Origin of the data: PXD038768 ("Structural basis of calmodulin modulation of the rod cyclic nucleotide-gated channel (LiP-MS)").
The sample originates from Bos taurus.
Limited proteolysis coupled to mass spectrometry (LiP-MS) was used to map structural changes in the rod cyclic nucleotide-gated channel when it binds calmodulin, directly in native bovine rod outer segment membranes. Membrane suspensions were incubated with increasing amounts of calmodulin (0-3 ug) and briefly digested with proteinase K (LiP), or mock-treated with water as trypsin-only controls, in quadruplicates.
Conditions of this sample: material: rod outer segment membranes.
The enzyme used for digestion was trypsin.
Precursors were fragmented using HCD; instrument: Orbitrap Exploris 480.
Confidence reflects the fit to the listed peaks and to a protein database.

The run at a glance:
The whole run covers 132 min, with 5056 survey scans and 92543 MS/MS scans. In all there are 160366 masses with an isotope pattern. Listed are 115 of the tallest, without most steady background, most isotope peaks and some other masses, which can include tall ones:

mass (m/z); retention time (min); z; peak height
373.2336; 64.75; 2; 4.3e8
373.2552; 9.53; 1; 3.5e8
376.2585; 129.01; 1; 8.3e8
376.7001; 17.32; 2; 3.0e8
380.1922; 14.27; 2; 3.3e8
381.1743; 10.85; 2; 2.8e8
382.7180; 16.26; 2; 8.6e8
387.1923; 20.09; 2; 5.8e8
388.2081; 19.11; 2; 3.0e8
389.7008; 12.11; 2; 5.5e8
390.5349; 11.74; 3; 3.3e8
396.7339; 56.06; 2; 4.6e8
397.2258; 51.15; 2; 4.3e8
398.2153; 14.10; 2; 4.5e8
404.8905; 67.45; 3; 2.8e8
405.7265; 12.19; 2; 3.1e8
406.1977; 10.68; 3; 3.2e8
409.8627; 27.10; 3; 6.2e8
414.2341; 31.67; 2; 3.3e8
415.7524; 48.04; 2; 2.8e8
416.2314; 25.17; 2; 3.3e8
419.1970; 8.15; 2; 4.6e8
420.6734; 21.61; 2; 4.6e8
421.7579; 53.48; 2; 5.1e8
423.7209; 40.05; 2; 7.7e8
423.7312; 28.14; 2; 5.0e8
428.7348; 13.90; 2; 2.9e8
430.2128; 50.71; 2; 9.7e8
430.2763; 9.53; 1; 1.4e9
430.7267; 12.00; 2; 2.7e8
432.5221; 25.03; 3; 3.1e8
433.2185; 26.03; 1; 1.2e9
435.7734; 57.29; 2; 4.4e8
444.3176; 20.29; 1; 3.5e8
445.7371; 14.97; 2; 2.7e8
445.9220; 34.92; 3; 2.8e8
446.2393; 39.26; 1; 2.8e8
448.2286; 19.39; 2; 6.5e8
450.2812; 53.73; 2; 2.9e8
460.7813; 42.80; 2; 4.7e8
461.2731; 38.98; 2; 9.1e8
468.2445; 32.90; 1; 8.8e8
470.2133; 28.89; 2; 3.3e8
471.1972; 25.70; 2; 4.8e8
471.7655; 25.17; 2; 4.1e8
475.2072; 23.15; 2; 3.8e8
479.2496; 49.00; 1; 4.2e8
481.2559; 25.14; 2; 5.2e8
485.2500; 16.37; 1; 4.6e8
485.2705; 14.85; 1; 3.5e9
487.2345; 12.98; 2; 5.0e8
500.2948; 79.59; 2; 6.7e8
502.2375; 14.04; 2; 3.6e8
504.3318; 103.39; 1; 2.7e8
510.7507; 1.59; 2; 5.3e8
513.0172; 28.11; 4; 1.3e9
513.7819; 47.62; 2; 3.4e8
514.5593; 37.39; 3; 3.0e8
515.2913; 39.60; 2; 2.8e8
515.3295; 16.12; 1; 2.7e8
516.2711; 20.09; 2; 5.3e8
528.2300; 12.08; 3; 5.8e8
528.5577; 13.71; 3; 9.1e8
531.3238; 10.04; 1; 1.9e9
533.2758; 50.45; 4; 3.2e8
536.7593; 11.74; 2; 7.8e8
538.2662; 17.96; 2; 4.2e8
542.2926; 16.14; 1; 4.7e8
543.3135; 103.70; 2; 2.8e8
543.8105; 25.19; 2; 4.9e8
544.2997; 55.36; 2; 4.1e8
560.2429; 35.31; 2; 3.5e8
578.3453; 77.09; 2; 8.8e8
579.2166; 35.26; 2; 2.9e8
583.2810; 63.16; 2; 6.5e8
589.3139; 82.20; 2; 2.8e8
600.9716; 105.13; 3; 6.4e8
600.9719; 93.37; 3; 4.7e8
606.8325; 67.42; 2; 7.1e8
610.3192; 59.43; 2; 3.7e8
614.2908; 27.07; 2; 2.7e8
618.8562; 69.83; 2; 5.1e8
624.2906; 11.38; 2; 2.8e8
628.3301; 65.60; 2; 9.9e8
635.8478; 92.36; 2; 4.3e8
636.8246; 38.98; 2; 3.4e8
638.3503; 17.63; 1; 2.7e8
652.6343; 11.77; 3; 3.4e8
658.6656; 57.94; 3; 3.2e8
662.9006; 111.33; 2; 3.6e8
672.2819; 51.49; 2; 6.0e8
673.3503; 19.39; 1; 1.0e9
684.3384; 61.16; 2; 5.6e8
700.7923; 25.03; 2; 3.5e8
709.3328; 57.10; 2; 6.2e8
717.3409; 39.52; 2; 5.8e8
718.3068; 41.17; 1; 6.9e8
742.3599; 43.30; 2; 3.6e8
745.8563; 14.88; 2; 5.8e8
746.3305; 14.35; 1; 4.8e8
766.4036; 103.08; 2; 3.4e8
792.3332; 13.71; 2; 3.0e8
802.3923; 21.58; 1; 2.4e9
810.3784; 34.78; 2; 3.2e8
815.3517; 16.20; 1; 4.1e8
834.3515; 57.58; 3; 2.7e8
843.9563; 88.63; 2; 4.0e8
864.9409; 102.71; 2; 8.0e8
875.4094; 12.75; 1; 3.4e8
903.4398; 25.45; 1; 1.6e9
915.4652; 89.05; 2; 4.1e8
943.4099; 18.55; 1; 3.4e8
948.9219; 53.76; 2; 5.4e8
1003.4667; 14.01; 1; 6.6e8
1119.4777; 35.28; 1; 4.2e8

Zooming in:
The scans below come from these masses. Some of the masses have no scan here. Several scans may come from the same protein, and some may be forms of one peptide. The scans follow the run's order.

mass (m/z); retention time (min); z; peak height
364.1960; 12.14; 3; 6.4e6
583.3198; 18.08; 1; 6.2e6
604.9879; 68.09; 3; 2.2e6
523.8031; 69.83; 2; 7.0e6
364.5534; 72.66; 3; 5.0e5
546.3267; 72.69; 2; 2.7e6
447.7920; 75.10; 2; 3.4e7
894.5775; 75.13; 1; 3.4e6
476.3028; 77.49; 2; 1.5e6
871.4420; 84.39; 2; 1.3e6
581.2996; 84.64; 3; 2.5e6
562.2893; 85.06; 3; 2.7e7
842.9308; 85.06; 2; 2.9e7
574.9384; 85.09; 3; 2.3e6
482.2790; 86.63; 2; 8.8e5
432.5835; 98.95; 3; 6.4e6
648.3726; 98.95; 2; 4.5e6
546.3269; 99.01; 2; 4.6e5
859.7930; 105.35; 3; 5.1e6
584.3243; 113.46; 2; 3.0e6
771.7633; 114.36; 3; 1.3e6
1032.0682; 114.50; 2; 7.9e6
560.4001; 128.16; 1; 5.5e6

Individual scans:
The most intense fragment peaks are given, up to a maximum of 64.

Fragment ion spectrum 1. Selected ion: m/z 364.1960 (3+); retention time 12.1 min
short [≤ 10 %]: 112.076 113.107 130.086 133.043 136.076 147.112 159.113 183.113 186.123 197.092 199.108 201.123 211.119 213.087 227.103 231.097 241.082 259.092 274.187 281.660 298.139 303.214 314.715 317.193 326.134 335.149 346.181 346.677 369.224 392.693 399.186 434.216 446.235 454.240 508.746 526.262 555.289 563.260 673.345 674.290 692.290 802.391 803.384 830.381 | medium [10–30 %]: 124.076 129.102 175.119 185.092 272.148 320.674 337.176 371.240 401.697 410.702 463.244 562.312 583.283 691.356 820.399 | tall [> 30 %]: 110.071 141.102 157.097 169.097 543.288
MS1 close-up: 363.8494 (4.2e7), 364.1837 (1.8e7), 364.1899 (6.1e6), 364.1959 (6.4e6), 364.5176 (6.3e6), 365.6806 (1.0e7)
Top candidate: ARPEEHPVR
Match probability: 0.70
Source protein: Cyclic nucleotide-gated channel beta-1 (CNGB1, Q28181), if the peptide is right
Peak identities: 175.119: y1; 274.187: y2; 371.240: y3; 186.123: y3 2+; 454.240: b4; 583.283: b5; 211.119: b2-NH3; 555.289: a5; 110.071: imm(H)

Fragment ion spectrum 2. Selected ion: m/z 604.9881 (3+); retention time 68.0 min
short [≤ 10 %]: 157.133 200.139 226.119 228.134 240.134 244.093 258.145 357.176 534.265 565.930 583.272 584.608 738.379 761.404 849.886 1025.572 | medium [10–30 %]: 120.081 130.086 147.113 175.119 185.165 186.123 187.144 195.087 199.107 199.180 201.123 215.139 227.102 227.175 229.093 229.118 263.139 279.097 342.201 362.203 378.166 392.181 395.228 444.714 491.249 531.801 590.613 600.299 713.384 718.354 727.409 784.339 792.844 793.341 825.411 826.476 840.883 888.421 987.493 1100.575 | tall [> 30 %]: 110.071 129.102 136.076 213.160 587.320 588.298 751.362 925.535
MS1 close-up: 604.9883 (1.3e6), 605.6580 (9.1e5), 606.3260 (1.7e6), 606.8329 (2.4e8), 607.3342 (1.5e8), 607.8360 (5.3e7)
Top candidate: KDLNEILVHYPESQK
Match probability: 0.99
Source protein: Cyclic nucleotide-gated channel beta-1 (CNGB1, Q28181)
Peak identities: 147.113: y1; 362.203: y3; 491.249: y4; 588.298: y5; 751.362: y6; 888.421: y7; 444.714: y7 2+; 987.493: y8; 1100.575: y9; 600.299: b5; 713.384: b6; 925.535: b8; 531.801: b9 2+; 129.102: y1-H2O; 130.086: y1-NH3; 258.145: y2-NH3; 226.119: b2-H2O; 227.102: b2-NH3; 583.272: b5-NH3; 825.411: b14-NH3 2+; 185.165: int LV-CO; 199.180: int IL-CO; 200.139: int LN-CO; 201.123: int DL-CO; 213.160: int LV; 227.175: int IL; 228.134: int LN; 229.118: int DL; 244.093: int NE; 357.176: int LNE; 110.071: imm(H); 136.076: imm(Y)

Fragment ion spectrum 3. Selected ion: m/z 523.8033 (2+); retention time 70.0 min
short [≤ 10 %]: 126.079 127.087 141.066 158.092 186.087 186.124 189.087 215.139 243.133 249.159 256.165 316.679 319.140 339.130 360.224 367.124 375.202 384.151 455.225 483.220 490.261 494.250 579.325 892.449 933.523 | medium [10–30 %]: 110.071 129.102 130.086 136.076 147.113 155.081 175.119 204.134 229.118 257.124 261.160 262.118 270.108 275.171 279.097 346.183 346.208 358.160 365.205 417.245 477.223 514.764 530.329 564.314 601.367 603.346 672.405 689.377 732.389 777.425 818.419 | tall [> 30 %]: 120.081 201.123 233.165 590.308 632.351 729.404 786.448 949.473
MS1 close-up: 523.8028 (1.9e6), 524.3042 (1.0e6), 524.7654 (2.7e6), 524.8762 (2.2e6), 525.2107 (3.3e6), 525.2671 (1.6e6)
Top candidate: LFNAALAAAGK
Match probability: 0.99
Source protein: Cyclic nucleotide-gated channel beta-1 (CNGB1, Q28181)
Peak identities: 147.113: y1; 204.134: y2; 275.171: y3; 346.208: y4; 417.245: y5; 530.329: y6; 601.367: y7; 672.405: y8; 786.448: y9; 933.523: y10; 261.160: b2; 375.202: b3; 129.102: y1-H2O; 130.086: y1-NH3; 186.124: y2-H2O; 233.165: a2; 256.165: int AAL; 257.124: int NAA; 120.081: imm(F)
Likely co-fragmented peptide: DIEVIMGGGR (2+, m/z 523.77): 175.119: y1; 229.118: b2; 346.183: y4; 358.160: b3; 477.223: y5; 590.308: y6; 689.377: y7; 818.419: y8

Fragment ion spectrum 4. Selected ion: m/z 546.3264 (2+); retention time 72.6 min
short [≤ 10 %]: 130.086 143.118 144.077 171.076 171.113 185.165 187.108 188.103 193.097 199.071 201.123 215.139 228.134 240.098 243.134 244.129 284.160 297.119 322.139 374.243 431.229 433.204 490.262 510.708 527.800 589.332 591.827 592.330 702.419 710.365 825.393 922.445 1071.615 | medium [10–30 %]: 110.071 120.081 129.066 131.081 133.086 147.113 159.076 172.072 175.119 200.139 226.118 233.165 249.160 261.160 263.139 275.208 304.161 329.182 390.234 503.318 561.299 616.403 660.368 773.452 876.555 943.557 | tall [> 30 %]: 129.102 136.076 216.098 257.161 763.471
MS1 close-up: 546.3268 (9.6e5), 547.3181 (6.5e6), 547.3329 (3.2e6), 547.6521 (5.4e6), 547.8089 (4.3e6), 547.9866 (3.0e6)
Top candidate: TNLFILDKK
Match probability: 0.99
Source protein: Cyclic nucleotide-gated channel beta-1 (CNGB1, Q28181)
Peak identities: 147.113: y1; 275.208: y2; 390.234: y3; 503.318: y4; 616.403: y5; 763.471: y6; 876.555: y7; 216.098: b2; 329.182: b3; 589.332: b5; 702.419: b6; 129.102: y1-H2O; 130.086: y1-NH3; 199.071: b2-NH3; 188.103: a2; 374.243: int LFI; 120.081: imm(F)

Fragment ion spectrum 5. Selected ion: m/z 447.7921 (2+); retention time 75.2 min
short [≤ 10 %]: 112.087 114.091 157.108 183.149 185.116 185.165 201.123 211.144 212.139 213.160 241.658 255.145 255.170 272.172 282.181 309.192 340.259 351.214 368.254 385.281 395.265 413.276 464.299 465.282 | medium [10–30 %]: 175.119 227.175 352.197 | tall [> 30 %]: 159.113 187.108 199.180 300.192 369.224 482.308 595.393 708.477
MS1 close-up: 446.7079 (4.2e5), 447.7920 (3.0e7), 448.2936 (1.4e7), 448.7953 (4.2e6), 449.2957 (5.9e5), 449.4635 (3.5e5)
Top candidate: SVLILPPR
Match probability: 0.99
Source protein: Cyclic nucleotide-gated channel beta-1 (CNGB1, Q28181)
Peak identities: 175.119: y1; 272.172: y2; 369.224: y3; 482.308: y4; 241.658: y4 2+; 595.393: y5; 708.477: y6; 187.108: b2; 300.192: b3; 413.276: b4; 157.108: y1-H2O; 255.145: y2-NH3; 351.214: y3-H2O; 352.197: y3-NH3; 464.299: y4-H2O; 465.282: y4-NH3; 282.181: b3-H2O; 395.265: b4-H2O; 159.113: a2; 385.281: a4; 183.149: int LP-CO; 185.165: int VL-CO; 199.180: int LI-CO; 211.144: int LP; 213.160: int VL; 227.175: int LI; 340.259: int LIL; 112.087: imm(R-NH3)

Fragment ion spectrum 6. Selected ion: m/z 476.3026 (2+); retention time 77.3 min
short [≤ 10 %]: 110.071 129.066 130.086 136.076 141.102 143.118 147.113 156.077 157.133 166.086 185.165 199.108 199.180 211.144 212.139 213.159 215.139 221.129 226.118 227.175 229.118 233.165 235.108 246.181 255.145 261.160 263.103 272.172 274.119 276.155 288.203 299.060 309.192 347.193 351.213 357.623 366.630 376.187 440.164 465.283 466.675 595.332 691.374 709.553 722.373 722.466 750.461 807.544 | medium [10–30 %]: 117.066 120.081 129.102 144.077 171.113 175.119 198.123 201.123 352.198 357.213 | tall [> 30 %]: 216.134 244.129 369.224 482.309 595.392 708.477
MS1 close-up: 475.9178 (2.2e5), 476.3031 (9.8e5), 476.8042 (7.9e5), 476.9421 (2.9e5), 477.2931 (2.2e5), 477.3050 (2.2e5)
Compared with scan 5, this peptide measures about 57.02 Da heavier. Shared peaks include that scan's y1, y2, y3, y4, y5 and y6. Shifted by that mass: scan 5's b2 to 244.129, b3 to 357.213.
Top candidate: (+57.02)-SVLILPPR
Match probability: 0.90
Source protein: Cyclic nucleotide-gated channel beta-1 (CNGB1, Q28181)
Peak identities: 175.119: y1; 272.172: y2; 369.224: y3; 482.309: y4; 595.392: y5; 708.477: y6; 807.544: y7; 244.129: b2; 357.213: b3; 255.145: y2-NH3; 351.213: y3-H2O; 352.198: y3-NH3; 465.283: y4-NH3; 226.118: b2-H2O; 117.066: a1; 216.134: a2; 185.165: int VL-CO; 199.180: int LI-CO; 211.144: int LP; 213.159: int VL; 227.175: int LI

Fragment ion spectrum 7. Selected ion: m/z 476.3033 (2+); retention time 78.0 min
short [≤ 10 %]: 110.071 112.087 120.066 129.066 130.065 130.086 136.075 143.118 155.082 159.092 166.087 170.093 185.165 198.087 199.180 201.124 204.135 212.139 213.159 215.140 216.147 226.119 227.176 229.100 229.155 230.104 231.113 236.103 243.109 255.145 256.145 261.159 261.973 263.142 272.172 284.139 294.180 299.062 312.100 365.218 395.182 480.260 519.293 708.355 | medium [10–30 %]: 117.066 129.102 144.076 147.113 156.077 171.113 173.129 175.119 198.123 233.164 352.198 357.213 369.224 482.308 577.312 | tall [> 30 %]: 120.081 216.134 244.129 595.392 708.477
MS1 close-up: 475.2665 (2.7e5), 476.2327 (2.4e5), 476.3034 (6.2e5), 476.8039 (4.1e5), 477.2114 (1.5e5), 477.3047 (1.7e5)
Same precursor as scan 6. The peaks in common include that scan's b2, b3, y1, y2, y3, y4, y5 and y6.
Top candidate: (+57.02)-SVLILPPR
Match probability: 0.70
Source protein: Cyclic nucleotide-gated channel beta-1 (CNGB1, Q28181), if the peptide is right
Peak identities: 175.119: y1; 272.172: y2; 369.224: y3; 482.308: y4; 595.392: y5; 708.477: y6; 244.129: b2; 357.213: b3; 255.145: y2-NH3; 352.198: y3-NH3; 226.119: b2-H2O; 117.066: a1; 216.134: a2; 185.165: int VL-CO; 199.180: int LI-CO; 213.159: int VL; 227.176: int LI; 112.087: imm(R-NH3)

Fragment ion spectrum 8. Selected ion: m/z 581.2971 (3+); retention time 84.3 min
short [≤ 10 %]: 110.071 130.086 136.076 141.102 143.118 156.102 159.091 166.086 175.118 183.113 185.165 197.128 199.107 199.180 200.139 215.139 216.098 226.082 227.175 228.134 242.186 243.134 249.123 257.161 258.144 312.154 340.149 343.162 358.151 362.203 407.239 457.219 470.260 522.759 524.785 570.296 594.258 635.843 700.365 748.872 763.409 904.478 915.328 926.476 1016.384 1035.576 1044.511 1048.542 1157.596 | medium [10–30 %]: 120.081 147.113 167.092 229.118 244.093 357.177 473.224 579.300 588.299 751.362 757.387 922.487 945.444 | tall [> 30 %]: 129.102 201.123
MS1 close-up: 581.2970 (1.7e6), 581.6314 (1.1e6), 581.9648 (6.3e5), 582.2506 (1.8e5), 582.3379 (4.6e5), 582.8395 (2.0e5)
Against scan 2, this peptide measures about 71.07 Da lighter. The peaks in common include scan 2's y1, y3, y5 and y6.
Top candidate: DLNEILVH(+57.02)YPESQK
Match probability: 0.90
Source protein: Cyclic nucleotide-gated channel beta-1 (CNGB1, Q28181)
Peak identities: 147.113: y1; 362.203: y3; 588.299: y5; 751.362: y6; 945.444: y7; 473.224: y7 2+; 1044.511: y8; 522.759: y8 2+; 1157.596: y9; 579.300: y9 2+; 635.843: y10 2+; 700.365: y11 2+; 757.387: y12 2+; 229.118: b2; 343.162: b3; 129.102: y1-H2O; 130.086: y1-NH3; 257.161: y2-H2O; 258.144: y2-NH3; 748.872: y12-NH3 2+; 201.123: a2; 199.180: int IL-CO; 200.139: int LN-CO; 215.139: int EI-CO; 216.098: int SQ; 226.082: int NE-H2O; 227.175: int IL; 228.134: int LN; 243.134: int EI; 244.093: int NE; 357.177: int LNE; 358.151: int H(+57.02)Y; 407.239: int LVH(+57.02); 457.219: int VH(+57.02)Y; 470.260: int LNEI; 110.071: imm(H); 136.076: imm(Y)

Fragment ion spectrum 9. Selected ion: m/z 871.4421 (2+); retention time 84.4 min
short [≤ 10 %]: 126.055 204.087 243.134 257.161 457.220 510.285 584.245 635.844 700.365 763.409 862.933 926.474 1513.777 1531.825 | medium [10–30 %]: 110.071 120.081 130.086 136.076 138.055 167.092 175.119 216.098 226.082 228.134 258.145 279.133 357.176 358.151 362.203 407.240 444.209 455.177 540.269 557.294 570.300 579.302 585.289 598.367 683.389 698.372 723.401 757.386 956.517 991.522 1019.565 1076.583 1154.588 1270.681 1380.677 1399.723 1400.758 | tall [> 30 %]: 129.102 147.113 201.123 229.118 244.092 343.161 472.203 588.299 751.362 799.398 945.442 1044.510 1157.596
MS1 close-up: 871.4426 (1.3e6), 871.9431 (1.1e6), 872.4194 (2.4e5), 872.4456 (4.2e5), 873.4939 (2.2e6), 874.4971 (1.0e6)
The same neutral mass as scan 8, at another charge and at about the same time. The peaks in common include scan 8's y6, y7, y8, y9, y9 2+, y10 2+, y11 2+ and y12 2+.
Top candidate: DLNEILVH(+57.02)YPESQK
Match probability: 0.90
Source protein: Cyclic nucleotide-gated channel beta-1 (CNGB1, Q28181)
Peak identities: 147.113: y1; 362.203: y3; 588.299: y5; 751.362: y6; 945.442: y7; 1044.510: y8; 1157.596: y9; 579.302: y9 2+; 1270.681: y10; 635.844: y10 2+; 1399.723: y11; 700.365: y11 2+; 1513.777: y12; 757.386: y12 2+; 229.118: b2; 343.161: b3; 472.203: b4; 585.289: b5; 698.372: b6; 991.522: b8; 1154.588: b9; 1380.677: b11; 129.102: y1-H2O; 130.086: y1-NH3; 257.161: y2-H2O; 258.145: y2-NH3; 570.300: y9-H2O 2+; 455.177: b4-NH3; 201.123: a2; 444.209: a4; 557.294: a5; 862.933: parent-NH3 2+; 216.098: int SQ; 226.082: int NE-H2O; 228.134: int LN; 243.134: int EI; 244.092: int NE; 357.176: int LNE; 358.151: int H(+57.02)Y; 407.240: int LVH(+57.02); 457.220: int VH(+57.02)Y; 584.245: int H(+57.02)YPE; 110.071: imm(H); 136.076: imm(Y)

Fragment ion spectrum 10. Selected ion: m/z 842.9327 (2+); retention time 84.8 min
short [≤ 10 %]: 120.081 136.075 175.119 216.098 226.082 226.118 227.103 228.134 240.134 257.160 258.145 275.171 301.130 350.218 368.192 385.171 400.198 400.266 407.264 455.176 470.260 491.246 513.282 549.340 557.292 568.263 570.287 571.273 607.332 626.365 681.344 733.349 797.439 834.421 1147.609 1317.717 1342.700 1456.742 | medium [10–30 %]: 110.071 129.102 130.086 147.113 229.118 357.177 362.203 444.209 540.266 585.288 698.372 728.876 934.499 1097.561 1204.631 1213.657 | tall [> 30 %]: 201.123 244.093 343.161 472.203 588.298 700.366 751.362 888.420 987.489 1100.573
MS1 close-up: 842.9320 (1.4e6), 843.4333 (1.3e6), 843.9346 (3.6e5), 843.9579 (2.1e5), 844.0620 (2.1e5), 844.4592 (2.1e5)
Compared with scan 8, this peptide measures about 57.02 Da lighter. Recurring here: scan 8's b2, b3, y1, y3, y5 and y6. Moved by the same mass, divided by the ion's charge: that scan's y7 to 888.420, y8 to 987.489, y9 to 1100.573, y10 2+ to 607.332, y12 2+ to 728.876.
Top candidate: DLNEILVHYPESQK
Match probability: 0.99
Source protein: Cyclic nucleotide-gated channel beta-1 (CNGB1, Q28181)
Peak identities: 147.113: y1; 275.171: y2; 362.203: y3; 491.246: y4; 588.298: y5; 751.362: y6; 888.420: y7; 987.489: y8; 1100.573: y9; 1213.657: y10; 607.332: y10 2+; 1342.700: y11; 1456.742: y12; 728.876: y12 2+; 229.118: b2; 343.161: b3; 472.203: b4; 585.288: b5; 698.372: b6; 797.439: b7; 934.499: b8; 1097.561: b9; 129.102: y1-H2O; 130.086: y1-NH3; 257.160: y2-H2O; 258.145: y2-NH3; 570.287: y5-H2O; 571.273: y5-NH3; 733.349: y6-H2O; 455.176: b4-NH3; 568.263: b5-NH3; 681.344: b6-NH3; 201.123: a2; 444.209: a4; 557.292: a5; 834.421: parent-NH3 2+; 216.098: int SQ; 226.082: int NE-H2O; 227.103: int PE; 228.134: int LN; 244.093: int NE; 301.130: int HY; 350.218: int LVH; 357.177: int LNE; 400.198: int VHY; 470.260: int LNEI; 513.282: int LVHY; 110.071: imm(H); 136.075: imm(Y)

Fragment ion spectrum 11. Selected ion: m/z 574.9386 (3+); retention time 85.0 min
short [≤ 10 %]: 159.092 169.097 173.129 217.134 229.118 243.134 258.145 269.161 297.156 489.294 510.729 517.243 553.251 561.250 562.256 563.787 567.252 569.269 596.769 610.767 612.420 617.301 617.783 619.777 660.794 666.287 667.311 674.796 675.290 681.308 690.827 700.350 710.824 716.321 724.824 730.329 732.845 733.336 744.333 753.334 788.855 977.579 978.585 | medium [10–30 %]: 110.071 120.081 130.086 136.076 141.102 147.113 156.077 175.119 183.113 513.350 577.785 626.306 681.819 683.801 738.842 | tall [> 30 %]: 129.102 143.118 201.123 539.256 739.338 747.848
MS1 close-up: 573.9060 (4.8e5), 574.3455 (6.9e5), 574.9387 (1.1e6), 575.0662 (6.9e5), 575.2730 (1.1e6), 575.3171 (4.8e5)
Top candidate: DLNEILVHYPESQK plus a calcium ion in place of two protons (+37.947 Da), site not determined
Match probability: 0.40
Source protein: Cyclic nucleotide-gated channel beta-1 (CNGB1, Q28181), if the peptide is right
Peak identities: 147.113: y1; 690.827: y11 2+; 747.848: y12 2+; 229.118: b2; 681.308: b11 2+; 724.824: b12 2+; 788.855: b13 2+; 129.102: y1-H2O; 130.086: y1-NH3; 258.145: y2-NH3; 681.819: y11-H2O 2+; 738.842: y12-H2O 2+; 739.338: y12-NH3 2+; 201.123: a2; 569.269: parent-NH3 3+; 110.071: imm(H); 136.076: imm(Y)

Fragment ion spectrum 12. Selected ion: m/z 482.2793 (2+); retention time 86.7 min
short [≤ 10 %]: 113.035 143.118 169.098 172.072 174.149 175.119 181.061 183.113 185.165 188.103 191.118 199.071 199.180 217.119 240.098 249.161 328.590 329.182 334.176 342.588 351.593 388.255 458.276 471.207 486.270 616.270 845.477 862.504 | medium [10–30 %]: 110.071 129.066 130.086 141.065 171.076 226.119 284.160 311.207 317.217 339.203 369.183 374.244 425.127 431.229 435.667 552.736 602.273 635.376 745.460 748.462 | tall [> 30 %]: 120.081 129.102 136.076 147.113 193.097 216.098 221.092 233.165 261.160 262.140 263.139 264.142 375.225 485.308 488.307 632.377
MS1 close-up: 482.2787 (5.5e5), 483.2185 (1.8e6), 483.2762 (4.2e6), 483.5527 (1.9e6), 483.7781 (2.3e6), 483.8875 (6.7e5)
Against scan 4, the neutral mass is about 128.09 Da lighter. Recurring here: that scan's b2, b3 and y1. Moved by the same mass: scan 4's y3 to 262.140 (y2 here), y4 to 375.225 (y3 here), y5 to 488.307 (y4 here), y6 to 635.376 (y5 here), y7 to 748.462 (y6 here).
Top candidate: TNLFILDK
Match probability: 0.99
Source protein: Cyclic nucleotide-gated channel beta-1 (CNGB1, Q28181)
Peak identities: 147.113: y1; 262.140: y2; 375.225: y3; 488.307: y4; 635.376: y5; 748.462: y6; 862.504: y7; 216.098: b2; 329.182: b3; 129.102: y1-H2O; 130.086: y1-NH3; 845.477: y7-NH3; 199.071: b2-NH3; 188.103: a2; 374.244: int LFI; 120.081: imm(F)

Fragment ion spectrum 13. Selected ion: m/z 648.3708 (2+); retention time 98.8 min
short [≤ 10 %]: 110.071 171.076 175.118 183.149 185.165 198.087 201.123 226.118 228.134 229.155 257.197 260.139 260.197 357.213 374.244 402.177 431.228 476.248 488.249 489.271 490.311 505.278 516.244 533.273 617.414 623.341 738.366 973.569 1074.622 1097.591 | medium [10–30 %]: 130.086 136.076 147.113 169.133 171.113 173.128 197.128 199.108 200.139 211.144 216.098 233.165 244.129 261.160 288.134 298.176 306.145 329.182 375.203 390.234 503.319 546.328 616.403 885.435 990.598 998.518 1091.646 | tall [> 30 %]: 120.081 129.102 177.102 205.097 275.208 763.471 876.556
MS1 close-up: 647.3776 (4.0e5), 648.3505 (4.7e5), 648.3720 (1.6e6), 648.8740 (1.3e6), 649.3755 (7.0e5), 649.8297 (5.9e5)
Compared with scan 4, the neutral mass is about 204.09 Da heavier. The peaks in common include scan 4's y1, y2, y3, y4, y5, y6 and y7. Shifted by that mass: that scan's b3 to 533.273 (b5 here).
Top candidate: GFTNLFILDKK
Match probability: 0.99
Source protein: Cyclic nucleotide-gated channel beta-1 (CNGB1, Q28181)
Peak identities: 147.113: y1; 275.208: y2; 390.234: y3; 503.319: y4; 616.403: y5; 763.471: y6; 876.556: y7; 990.598: y8; 1091.646: y9; 546.328: y9 2+; 205.097: b2; 306.145: b3; 533.273: b5; 129.102: y1-H2O; 130.086: y1-NH3; 257.197: y2-H2O; 973.569: y8-NH3; 1074.622: y9-NH3; 288.134: b3-H2O; 402.177: b4-H2O; 516.244: b5-NH3; 177.102: a2; 505.278: a5; 198.087: int TN-H2O; 200.139: int NL-CO; 216.098: int TN; 228.134: int NL; 233.165: int LF-CO; 244.129: int DK; 261.160: int LF; 329.182: int TNL; 357.213: int LDK; 374.244: int LFI; 375.203: int NLF; 476.248: int FTNL; 489.271: int FILD; 120.081: imm(F)

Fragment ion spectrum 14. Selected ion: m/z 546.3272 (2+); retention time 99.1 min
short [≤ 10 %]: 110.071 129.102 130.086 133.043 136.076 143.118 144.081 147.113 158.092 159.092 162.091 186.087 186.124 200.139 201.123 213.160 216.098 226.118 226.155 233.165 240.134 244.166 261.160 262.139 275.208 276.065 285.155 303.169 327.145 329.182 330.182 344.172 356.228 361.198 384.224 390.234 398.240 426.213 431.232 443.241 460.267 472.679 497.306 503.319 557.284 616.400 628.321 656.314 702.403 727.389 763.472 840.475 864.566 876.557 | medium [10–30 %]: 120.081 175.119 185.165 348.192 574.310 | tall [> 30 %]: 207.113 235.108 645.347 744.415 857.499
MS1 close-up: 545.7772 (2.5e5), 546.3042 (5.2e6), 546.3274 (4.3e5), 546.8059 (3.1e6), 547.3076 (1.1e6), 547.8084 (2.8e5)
Same precursor as scan 4, but 26 min later. Recurring here: scan 4's b3, y1, y2, y3, y4, y5, y6 and y7.
Top candidate: TNLFILDKK
Match probability: 0.90
Source protein: Cyclic nucleotide-gated channel beta-1 (CNGB1, Q28181)
Peak identities: 147.113: y1; 275.208: y2; 390.234: y3; 503.319: y4; 616.400: y5; 763.472: y6; 876.557: y7; 216.098: b2; 329.182: b3; 129.102: y1-H2O; 130.086: y1-NH3; 120.081: imm(F)

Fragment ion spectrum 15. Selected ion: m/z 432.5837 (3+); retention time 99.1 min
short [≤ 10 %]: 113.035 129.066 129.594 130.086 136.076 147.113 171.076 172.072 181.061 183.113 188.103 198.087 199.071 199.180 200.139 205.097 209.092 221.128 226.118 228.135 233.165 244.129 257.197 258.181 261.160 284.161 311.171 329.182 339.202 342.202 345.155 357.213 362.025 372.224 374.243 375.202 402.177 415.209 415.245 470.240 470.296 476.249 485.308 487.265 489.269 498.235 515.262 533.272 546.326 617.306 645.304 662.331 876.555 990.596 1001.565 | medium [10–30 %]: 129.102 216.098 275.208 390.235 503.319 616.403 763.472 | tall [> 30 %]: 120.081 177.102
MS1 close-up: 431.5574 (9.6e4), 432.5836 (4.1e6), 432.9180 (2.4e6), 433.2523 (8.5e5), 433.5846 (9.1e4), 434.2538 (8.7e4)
Same neutral mass as scan 13, at another charge and at about the same time. Recurring here: that scan's y2, y3, y4, y5, y6, y7, y8 and y9 2+.
Top candidate: GFTNLFILDKK
Match probability: 0.99
Source protein: Cyclic nucleotide-gated channel beta-1 (CNGB1, Q28181)
Peak identities: 147.113: y1; 275.208: y2; 390.235: y3; 503.319: y4; 616.403: y5; 763.472: y6; 876.555: y7; 990.596: y8; 546.326: y9 2+; 205.097: b2; 533.272: b5; 129.102: y1-H2O; 130.086: y1-NH3; 257.197: y2-H2O; 258.181: y2-NH3; 129.594: y2-NH3 2+; 372.224: y3-H2O; 485.308: y4-H2O; 402.177: b4-H2O; 515.262: b5-H2O; 662.331: b6-H2O; 177.102: a2; 188.103: int TN-CO; 198.087: int TN-H2O; 200.139: int NL-CO; 216.098: int TN; 228.135: int NL; 233.165: int LF-CO; 244.129: int DK; 261.160: int LF; 311.171: int TNL-H2O; 329.182: int TNL; 342.202: int ILD; 357.213: int LDK; 374.243: int LFI; 375.202: int NLF; 470.296: int ILDK; 476.249: int FTNL; 489.269: int FILD; 120.081: imm(F)

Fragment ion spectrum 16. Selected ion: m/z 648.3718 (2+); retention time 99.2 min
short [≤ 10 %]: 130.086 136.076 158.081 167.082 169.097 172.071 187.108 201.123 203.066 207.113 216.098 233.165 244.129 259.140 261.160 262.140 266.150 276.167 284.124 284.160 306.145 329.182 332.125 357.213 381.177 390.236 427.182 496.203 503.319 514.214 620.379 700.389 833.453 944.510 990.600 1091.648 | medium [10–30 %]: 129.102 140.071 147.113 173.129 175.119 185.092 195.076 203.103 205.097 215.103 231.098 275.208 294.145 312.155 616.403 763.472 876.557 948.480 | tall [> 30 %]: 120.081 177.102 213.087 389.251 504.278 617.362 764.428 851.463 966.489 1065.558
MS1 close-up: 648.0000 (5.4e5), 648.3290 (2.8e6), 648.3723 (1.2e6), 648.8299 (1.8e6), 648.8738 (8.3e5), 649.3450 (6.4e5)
The same neutral mass as scan 15, at another charge and at about the same time. The peaks in common include scan 15's y1, y2, y3, y4, y5, y6, y7 and y8.
Top candidate: GFTNLFILDKK
Match probability: 0.99
Source protein: Cyclic nucleotide-gated channel beta-1 (CNGB1, Q28181)
Peak identities: 147.113: y1; 275.208: y2; 390.236: y3; 503.319: y4; 616.403: y5; 763.472: y6; 876.557: y7; 990.600: y8; 1091.648: y9; 205.097: b2; 306.145: b3; 129.102: y1-H2O; 130.086: y1-NH3; 177.102: a2; 120.081: imm(F)

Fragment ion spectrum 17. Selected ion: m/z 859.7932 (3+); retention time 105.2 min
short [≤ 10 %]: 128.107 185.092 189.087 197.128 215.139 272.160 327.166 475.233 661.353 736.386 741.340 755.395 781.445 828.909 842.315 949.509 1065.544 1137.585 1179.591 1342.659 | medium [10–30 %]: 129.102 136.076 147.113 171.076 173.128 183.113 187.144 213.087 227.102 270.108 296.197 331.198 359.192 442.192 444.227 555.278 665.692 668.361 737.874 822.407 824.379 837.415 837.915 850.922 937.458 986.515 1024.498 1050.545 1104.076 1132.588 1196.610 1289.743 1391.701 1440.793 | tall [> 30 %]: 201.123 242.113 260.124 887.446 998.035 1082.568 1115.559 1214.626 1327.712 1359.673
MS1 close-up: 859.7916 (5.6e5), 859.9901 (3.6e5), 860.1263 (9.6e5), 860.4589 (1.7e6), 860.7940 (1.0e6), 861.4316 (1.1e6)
Top candidate: VTLGPDPSEQILLVEVPEKQEEK
Match probability: 0.99
Source protein: Cyclic nucleotide-gated channel beta-1 (CNGB1, Q28181)
Peak identities: 147.113: y1; 661.353: y5; 887.446: y7; 444.227: y7 2+; 986.515: y8; 1115.559: y9; 1214.626: y10; 1327.712: y11; 1440.793: y12; 949.509: y16 2+; 998.035: y17 2+; 1104.076: y19 2+; 1132.588: y20 2+; 755.395: y20 3+; 201.123: b2; 1024.498: b10; 1137.585: b11; 129.102: y1-H2O; 1196.610: y10-H2O; 183.113: b2-H2O; 296.197: b3-H2O; 173.128: a2; 185.092: int PS; 187.144: int TL-CO; 197.128: int VP; 213.087: int PD; 215.139: int TL; 227.102: int PE; 270.108: int GPD; 272.160: int TLG; 442.192: int PSEQ; 555.278: int PSEQI; 668.361: int PSEQIL; 741.340: int PEKQEE

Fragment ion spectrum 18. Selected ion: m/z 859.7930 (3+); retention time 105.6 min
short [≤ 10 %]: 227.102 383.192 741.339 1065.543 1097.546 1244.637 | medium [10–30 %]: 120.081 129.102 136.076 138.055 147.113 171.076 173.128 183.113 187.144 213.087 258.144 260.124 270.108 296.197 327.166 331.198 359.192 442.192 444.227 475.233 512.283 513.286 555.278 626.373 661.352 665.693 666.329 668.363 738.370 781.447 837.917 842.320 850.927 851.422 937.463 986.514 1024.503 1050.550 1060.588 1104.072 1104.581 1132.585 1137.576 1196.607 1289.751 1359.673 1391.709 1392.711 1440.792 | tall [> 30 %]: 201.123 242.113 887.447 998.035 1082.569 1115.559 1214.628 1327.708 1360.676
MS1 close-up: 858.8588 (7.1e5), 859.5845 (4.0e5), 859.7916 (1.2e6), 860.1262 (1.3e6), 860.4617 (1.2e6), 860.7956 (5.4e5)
Same precursor as scan 17 and at about the same time. Recurring here: that scan's y8, y9, y10, y11, y12, y17 2+, y19 2+ and y20 2+.
Top candidate: VTLGPDPSEQILLVEVPEKQEEK
Match probability: 0.99
Source protein: Cyclic nucleotide-gated channel beta-1 (CNGB1, Q28181)
Peak identities: 147.113: y1; 661.352: y5; 887.447: y7; 444.227: y7 2+; 986.514: y8; 1115.559: y9; 1214.628: y10; 1327.708: y11; 1440.792: y12; 998.035: y17 2+; 1104.072: y19 2+; 1132.585: y20 2+; 201.123: b2; 1137.576: b11; 129.102: y1-H2O; 258.144: y2-H2O; 1097.546: y9-H2O; 1196.607: y10-H2O; 183.113: b2-H2O; 296.197: b3-H2O; 173.128: a2; 213.087: int PD; 227.102: int PE; 270.108: int GPD; 383.192: int LGPD; 442.192: int PSEQ; 555.278: int PSEQI; 668.363: int PSEQIL; 741.339: int PEKQEE; 1104.581: y19 2+ isotope

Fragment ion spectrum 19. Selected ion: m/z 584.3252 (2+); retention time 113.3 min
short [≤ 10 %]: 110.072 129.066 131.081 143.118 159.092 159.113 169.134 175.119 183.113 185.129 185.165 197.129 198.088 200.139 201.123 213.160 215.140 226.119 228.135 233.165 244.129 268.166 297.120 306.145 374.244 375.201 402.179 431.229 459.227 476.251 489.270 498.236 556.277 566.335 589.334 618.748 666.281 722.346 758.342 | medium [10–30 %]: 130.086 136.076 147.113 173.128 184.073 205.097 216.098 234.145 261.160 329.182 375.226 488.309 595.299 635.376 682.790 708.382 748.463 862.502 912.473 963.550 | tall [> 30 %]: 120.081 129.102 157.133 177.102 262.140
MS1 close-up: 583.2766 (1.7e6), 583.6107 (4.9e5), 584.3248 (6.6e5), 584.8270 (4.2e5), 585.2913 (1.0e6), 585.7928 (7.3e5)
Relative to scan 13, the neutral mass is about 128.09 Da lighter. The peaks in common include that scan's b2, b3 and y1. Moved by the same mass: scan 13's y3 to 262.140 (y2 here), y4 to 375.226 (y3 here), y5 to 488.309 (y4 here), y6 to 635.376 (y5 here), y7 to 748.463 (y6 here).
Top candidate: GFTNLFILDK
Match probability: 0.99
Source protein: Cyclic nucleotide-gated channel beta-1 (CNGB1, Q28181)
Peak identities: 147.113: y1; 262.140: y2; 375.226: y3; 488.309: y4; 635.376: y5; 748.463: y6; 862.502: y7; 963.550: y8; 205.097: b2; 306.145: b3; 129.102: y1-H2O; 130.086: y1-NH3; 244.129: y2-H2O; 402.179: b4-H2O; 177.102: a2; 198.088: int TN-H2O; 200.139: int NL-CO; 216.098: int TN; 228.135: int NL; 233.165: int LF-CO; 261.160: int LF; 329.182: int TNL; 374.244: int LFI; 375.201: int NLF; 476.251: int FTNL; 489.270: int FILD; 120.081: imm(F)

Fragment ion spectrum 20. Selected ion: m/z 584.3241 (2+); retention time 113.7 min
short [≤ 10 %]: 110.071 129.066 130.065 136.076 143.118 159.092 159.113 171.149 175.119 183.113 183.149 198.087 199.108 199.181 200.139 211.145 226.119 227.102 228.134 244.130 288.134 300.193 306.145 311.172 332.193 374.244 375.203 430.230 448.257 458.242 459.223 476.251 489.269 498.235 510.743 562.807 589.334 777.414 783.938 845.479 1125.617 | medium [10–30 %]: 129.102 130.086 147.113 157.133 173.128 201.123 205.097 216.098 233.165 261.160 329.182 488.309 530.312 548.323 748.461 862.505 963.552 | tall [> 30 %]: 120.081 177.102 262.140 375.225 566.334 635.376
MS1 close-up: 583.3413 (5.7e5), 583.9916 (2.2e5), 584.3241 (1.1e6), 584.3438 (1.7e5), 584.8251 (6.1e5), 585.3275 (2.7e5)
Same precursor as scan 19 and at about the same time. Shared peaks include scan 19's y1, y2, y3, y4, y5, y6, y7 and y8.
Top candidate: GFTNLFILDK
Match probability: 0.99
Source protein: Cyclic nucleotide-gated channel beta-1 (CNGB1, Q28181)
Peak identities: 147.113: y1; 262.140: y2; 375.225: y3; 488.309: y4; 635.376: y5; 748.461: y6; 862.505: y7; 963.552: y8; 205.097: b2; 306.145: b3; 129.102: y1-H2O; 130.086: y1-NH3; 244.130: y2-H2O; 845.479: y7-NH3; 288.134: b3-H2O; 177.102: a2; 198.087: int TN-H2O; 200.139: int NL-CO; 216.098: int TN; 228.134: int NL; 233.165: int LF-CO; 261.160: int LF; 311.172: int TNL-H2O; 329.182: int TNL; 374.244: int LFI; 375.203: int NLF; 476.251: int FTNL; 489.269: int FILD; 120.081: imm(F)

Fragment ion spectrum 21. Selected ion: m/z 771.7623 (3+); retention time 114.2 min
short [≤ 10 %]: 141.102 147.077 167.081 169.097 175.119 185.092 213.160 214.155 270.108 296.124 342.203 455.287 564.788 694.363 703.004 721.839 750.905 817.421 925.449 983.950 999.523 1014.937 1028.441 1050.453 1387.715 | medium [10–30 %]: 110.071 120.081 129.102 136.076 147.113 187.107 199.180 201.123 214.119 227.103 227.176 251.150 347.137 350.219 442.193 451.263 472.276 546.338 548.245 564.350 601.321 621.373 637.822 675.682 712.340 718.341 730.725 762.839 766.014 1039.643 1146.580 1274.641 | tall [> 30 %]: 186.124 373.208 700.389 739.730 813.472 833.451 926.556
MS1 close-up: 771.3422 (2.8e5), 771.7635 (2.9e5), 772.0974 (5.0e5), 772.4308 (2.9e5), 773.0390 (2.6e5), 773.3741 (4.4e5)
Top candidate: IHVTLGPDPSEQILLVEVPEK
Match probability: 0.99
Source protein: Cyclic nucleotide-gated channel beta-1 (CNGB1, Q28181)
Peak identities: 147.113: y1; 373.208: y3; 187.107: y3 2+; 472.276: y4; 601.321: y5; 700.389: y6; 813.472: y7; 926.556: y8; 1039.643: y9; 251.150: b2; 350.219: b3; 451.263: b4; 564.350: b5; 621.373: b6; 833.451: b8; 1146.580: b11; 1274.641: b12; 637.822: b12 2+; 1387.715: b13; 694.363: b13 2+; 750.905: b14 2+; 129.102: y1-H2O; 546.338: b5-H2O; 999.523: b10-H2O; 564.788: b11-H2O 2+; 167.081: int PS-H2O; 185.092: int PS; 199.180: int IL-CO; 201.123: int VT; 213.160: int LV; 227.103: int PE; 227.176: int IL; 270.108: int GPD; 342.203: int LVE; 442.193: int PSEQ; 455.287: int LLVE; 110.071: imm(H)

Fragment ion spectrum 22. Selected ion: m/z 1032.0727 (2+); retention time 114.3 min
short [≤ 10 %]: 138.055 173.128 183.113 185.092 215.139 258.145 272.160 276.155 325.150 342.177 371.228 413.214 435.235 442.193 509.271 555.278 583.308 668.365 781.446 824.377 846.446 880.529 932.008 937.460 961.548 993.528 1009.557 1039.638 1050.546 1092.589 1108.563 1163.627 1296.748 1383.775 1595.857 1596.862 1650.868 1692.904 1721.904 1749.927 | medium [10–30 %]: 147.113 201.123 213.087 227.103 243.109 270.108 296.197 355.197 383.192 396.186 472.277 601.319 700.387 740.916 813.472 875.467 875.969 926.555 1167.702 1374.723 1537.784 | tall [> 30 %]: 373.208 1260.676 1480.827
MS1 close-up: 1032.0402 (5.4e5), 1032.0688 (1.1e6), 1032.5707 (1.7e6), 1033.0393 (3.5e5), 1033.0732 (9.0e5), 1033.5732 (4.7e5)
Against scan 21, this peptide measures about 250.13 Da lighter. Recurring here: that scan's y1, y3, y4, y5, y6, y7, y8 and y9. Moved by the same mass: that scan's b4 to 201.123 (b2 here), b8 to 583.308 (b6 here).
Top candidate: VTLGPDPSEQILLVEVPEK
Match probability: 0.90
Source protein: Cyclic nucleotide-gated channel beta-1 (CNGB1, Q28181)
Peak identities: 147.113: y1; 276.155: y2; 373.208: y3; 472.277: y4; 601.319: y5; 700.387: y6; 813.472: y7; 926.555: y8; 1039.638: y9; 1167.702: y10; 1296.748: y11; 1383.775: y12; 1480.827: y13; 740.916: y13 2+; 1595.857: y14; 1692.904: y15; 1749.927: y16; 875.467: y16 2+; 932.008: y17 2+; 201.123: b2; 371.228: b4; 583.308: b6; 258.145: y2-H2O; 355.197: y3-H2O; 183.113: b2-H2O; 296.197: b3-H2O; 173.128: a2; 185.092: int PS; 213.087: int PD; 215.139: int TL; 227.103: int PE; 270.108: int GPD; 272.160: int TLG; 383.192: int LGPD; 442.193: int PSEQ; 555.278: int PSEQI; 668.365: int PSEQIL; 875.969: y16 2+ isotope; 1596.862: y14 isotope

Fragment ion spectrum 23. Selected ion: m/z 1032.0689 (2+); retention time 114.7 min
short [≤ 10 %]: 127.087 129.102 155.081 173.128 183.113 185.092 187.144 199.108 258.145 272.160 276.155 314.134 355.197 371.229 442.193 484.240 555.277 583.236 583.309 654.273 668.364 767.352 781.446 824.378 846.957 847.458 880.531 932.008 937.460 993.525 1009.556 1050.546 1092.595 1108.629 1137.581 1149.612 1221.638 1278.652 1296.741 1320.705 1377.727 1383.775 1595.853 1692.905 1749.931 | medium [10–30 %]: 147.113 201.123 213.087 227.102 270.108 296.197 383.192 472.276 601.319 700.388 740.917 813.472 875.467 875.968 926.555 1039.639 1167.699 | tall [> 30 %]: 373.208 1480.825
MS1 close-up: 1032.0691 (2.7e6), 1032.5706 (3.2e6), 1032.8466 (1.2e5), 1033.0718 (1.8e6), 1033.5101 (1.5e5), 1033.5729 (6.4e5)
Same precursor as scan 22 and at about the same time. Shared peaks include that scan's y12, y13, y13 2+, y14, y15, y16, y16 2+ and y17 2+.
Top candidate: VTLGPDPSEQILLVEVPEK
Match probability: 0.99
Source protein: Cyclic nucleotide-gated channel beta-1 (CNGB1, Q28181)
Peak identities: 147.113: y1; 276.155: y2; 373.208: y3; 472.276: y4; 601.319: y5; 700.388: y6; 813.472: y7; 926.555: y8; 1039.639: y9; 1167.699: y10; 1296.741: y11; 1383.775: y12; 1480.825: y13; 740.917: y13 2+; 1595.853: y14; 1692.905: y15; 846.957: y15 2+; 1749.931: y16; 875.467: y16 2+; 932.008: y17 2+; 201.123: b2; 371.229: b4; 583.309: b6; 1137.581: b11; 129.102: y1-H2O; 258.145: y2-H2O; 355.197: y3-H2O; 183.113: b2-H2O; 296.197: b3-H2O; 173.128: a2; 127.087: int GP-CO; 155.081: int GP; 185.092: int PS; 199.108: int PE-CO; 213.087: int PD; 227.102: int PE; 270.108: int GPD; 272.160: int TLG; 314.134: int PSE; 383.192: int LGPD; 442.193: int PSEQ; 555.277: int PSEQI; 654.273: int PDPSEQ; 668.364: int PSEQIL; 847.458: y15 2+ isotope; 875.968: y16 2+ isotope

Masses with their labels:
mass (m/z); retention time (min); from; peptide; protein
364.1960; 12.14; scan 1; ARPEEHPVR (uncertain); CNGB1, if the peptide is right
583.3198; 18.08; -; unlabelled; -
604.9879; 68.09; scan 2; KDLNEILVHYPESQK; CNGB1
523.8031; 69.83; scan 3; LFNAALAAAGK; CNGB1
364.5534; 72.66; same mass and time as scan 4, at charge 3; TNLFILDKK; CNGB1
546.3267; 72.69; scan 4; TNLFILDKK; CNGB1
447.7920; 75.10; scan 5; SVLILPPR; CNGB1
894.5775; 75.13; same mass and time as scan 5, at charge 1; SVLILPPR; CNGB1
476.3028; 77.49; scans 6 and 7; (+57.02)-SVLILPPR; CNGB1
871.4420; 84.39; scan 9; DLNEILVH(+57.02)YPESQK; CNGB1
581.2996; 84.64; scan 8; DLNEILVH(+57.02)YPESQK; CNGB1
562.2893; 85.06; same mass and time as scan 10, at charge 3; DLNEILVHYPESQK; CNGB1
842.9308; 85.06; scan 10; DLNEILVHYPESQK; CNGB1
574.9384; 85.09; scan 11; DLNEILVHYPESQK, carrying a calcium ion in place of two protons (+37.947 Da) at an undetermined site (only a guess); CNGB1, if the peptide is right
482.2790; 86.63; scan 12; TNLFILDK; CNGB1
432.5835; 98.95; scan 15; GFTNLFILDKK; CNGB1
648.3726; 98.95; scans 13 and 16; GFTNLFILDKK; CNGB1
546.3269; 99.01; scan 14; TNLFILDKK; CNGB1
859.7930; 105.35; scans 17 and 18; VTLGPDPSEQILLVEVPEKQEEK; CNGB1
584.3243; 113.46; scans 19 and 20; GFTNLFILDK; CNGB1
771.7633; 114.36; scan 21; IHVTLGPDPSEQILLVEVPEK; CNGB1
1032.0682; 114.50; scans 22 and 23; VTLGPDPSEQILLVEVPEK; CNGB1
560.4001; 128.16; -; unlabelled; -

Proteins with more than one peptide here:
- Scans 2, 3, 4, 5, 6, 8, 9, 10, 12, 13, 14, 15, 16, 17, 18, 19, 20, 21, 22 and 23: 11 peptides of Cyclic nucleotide-gated channel beta-1 (CNGB1, Q28181). These scans cover residues 1164-1188, 1208-1215, 1221-1231 and 1347-1371 of its 1394 residues. Scans 1, 7 and 11 may belong here too.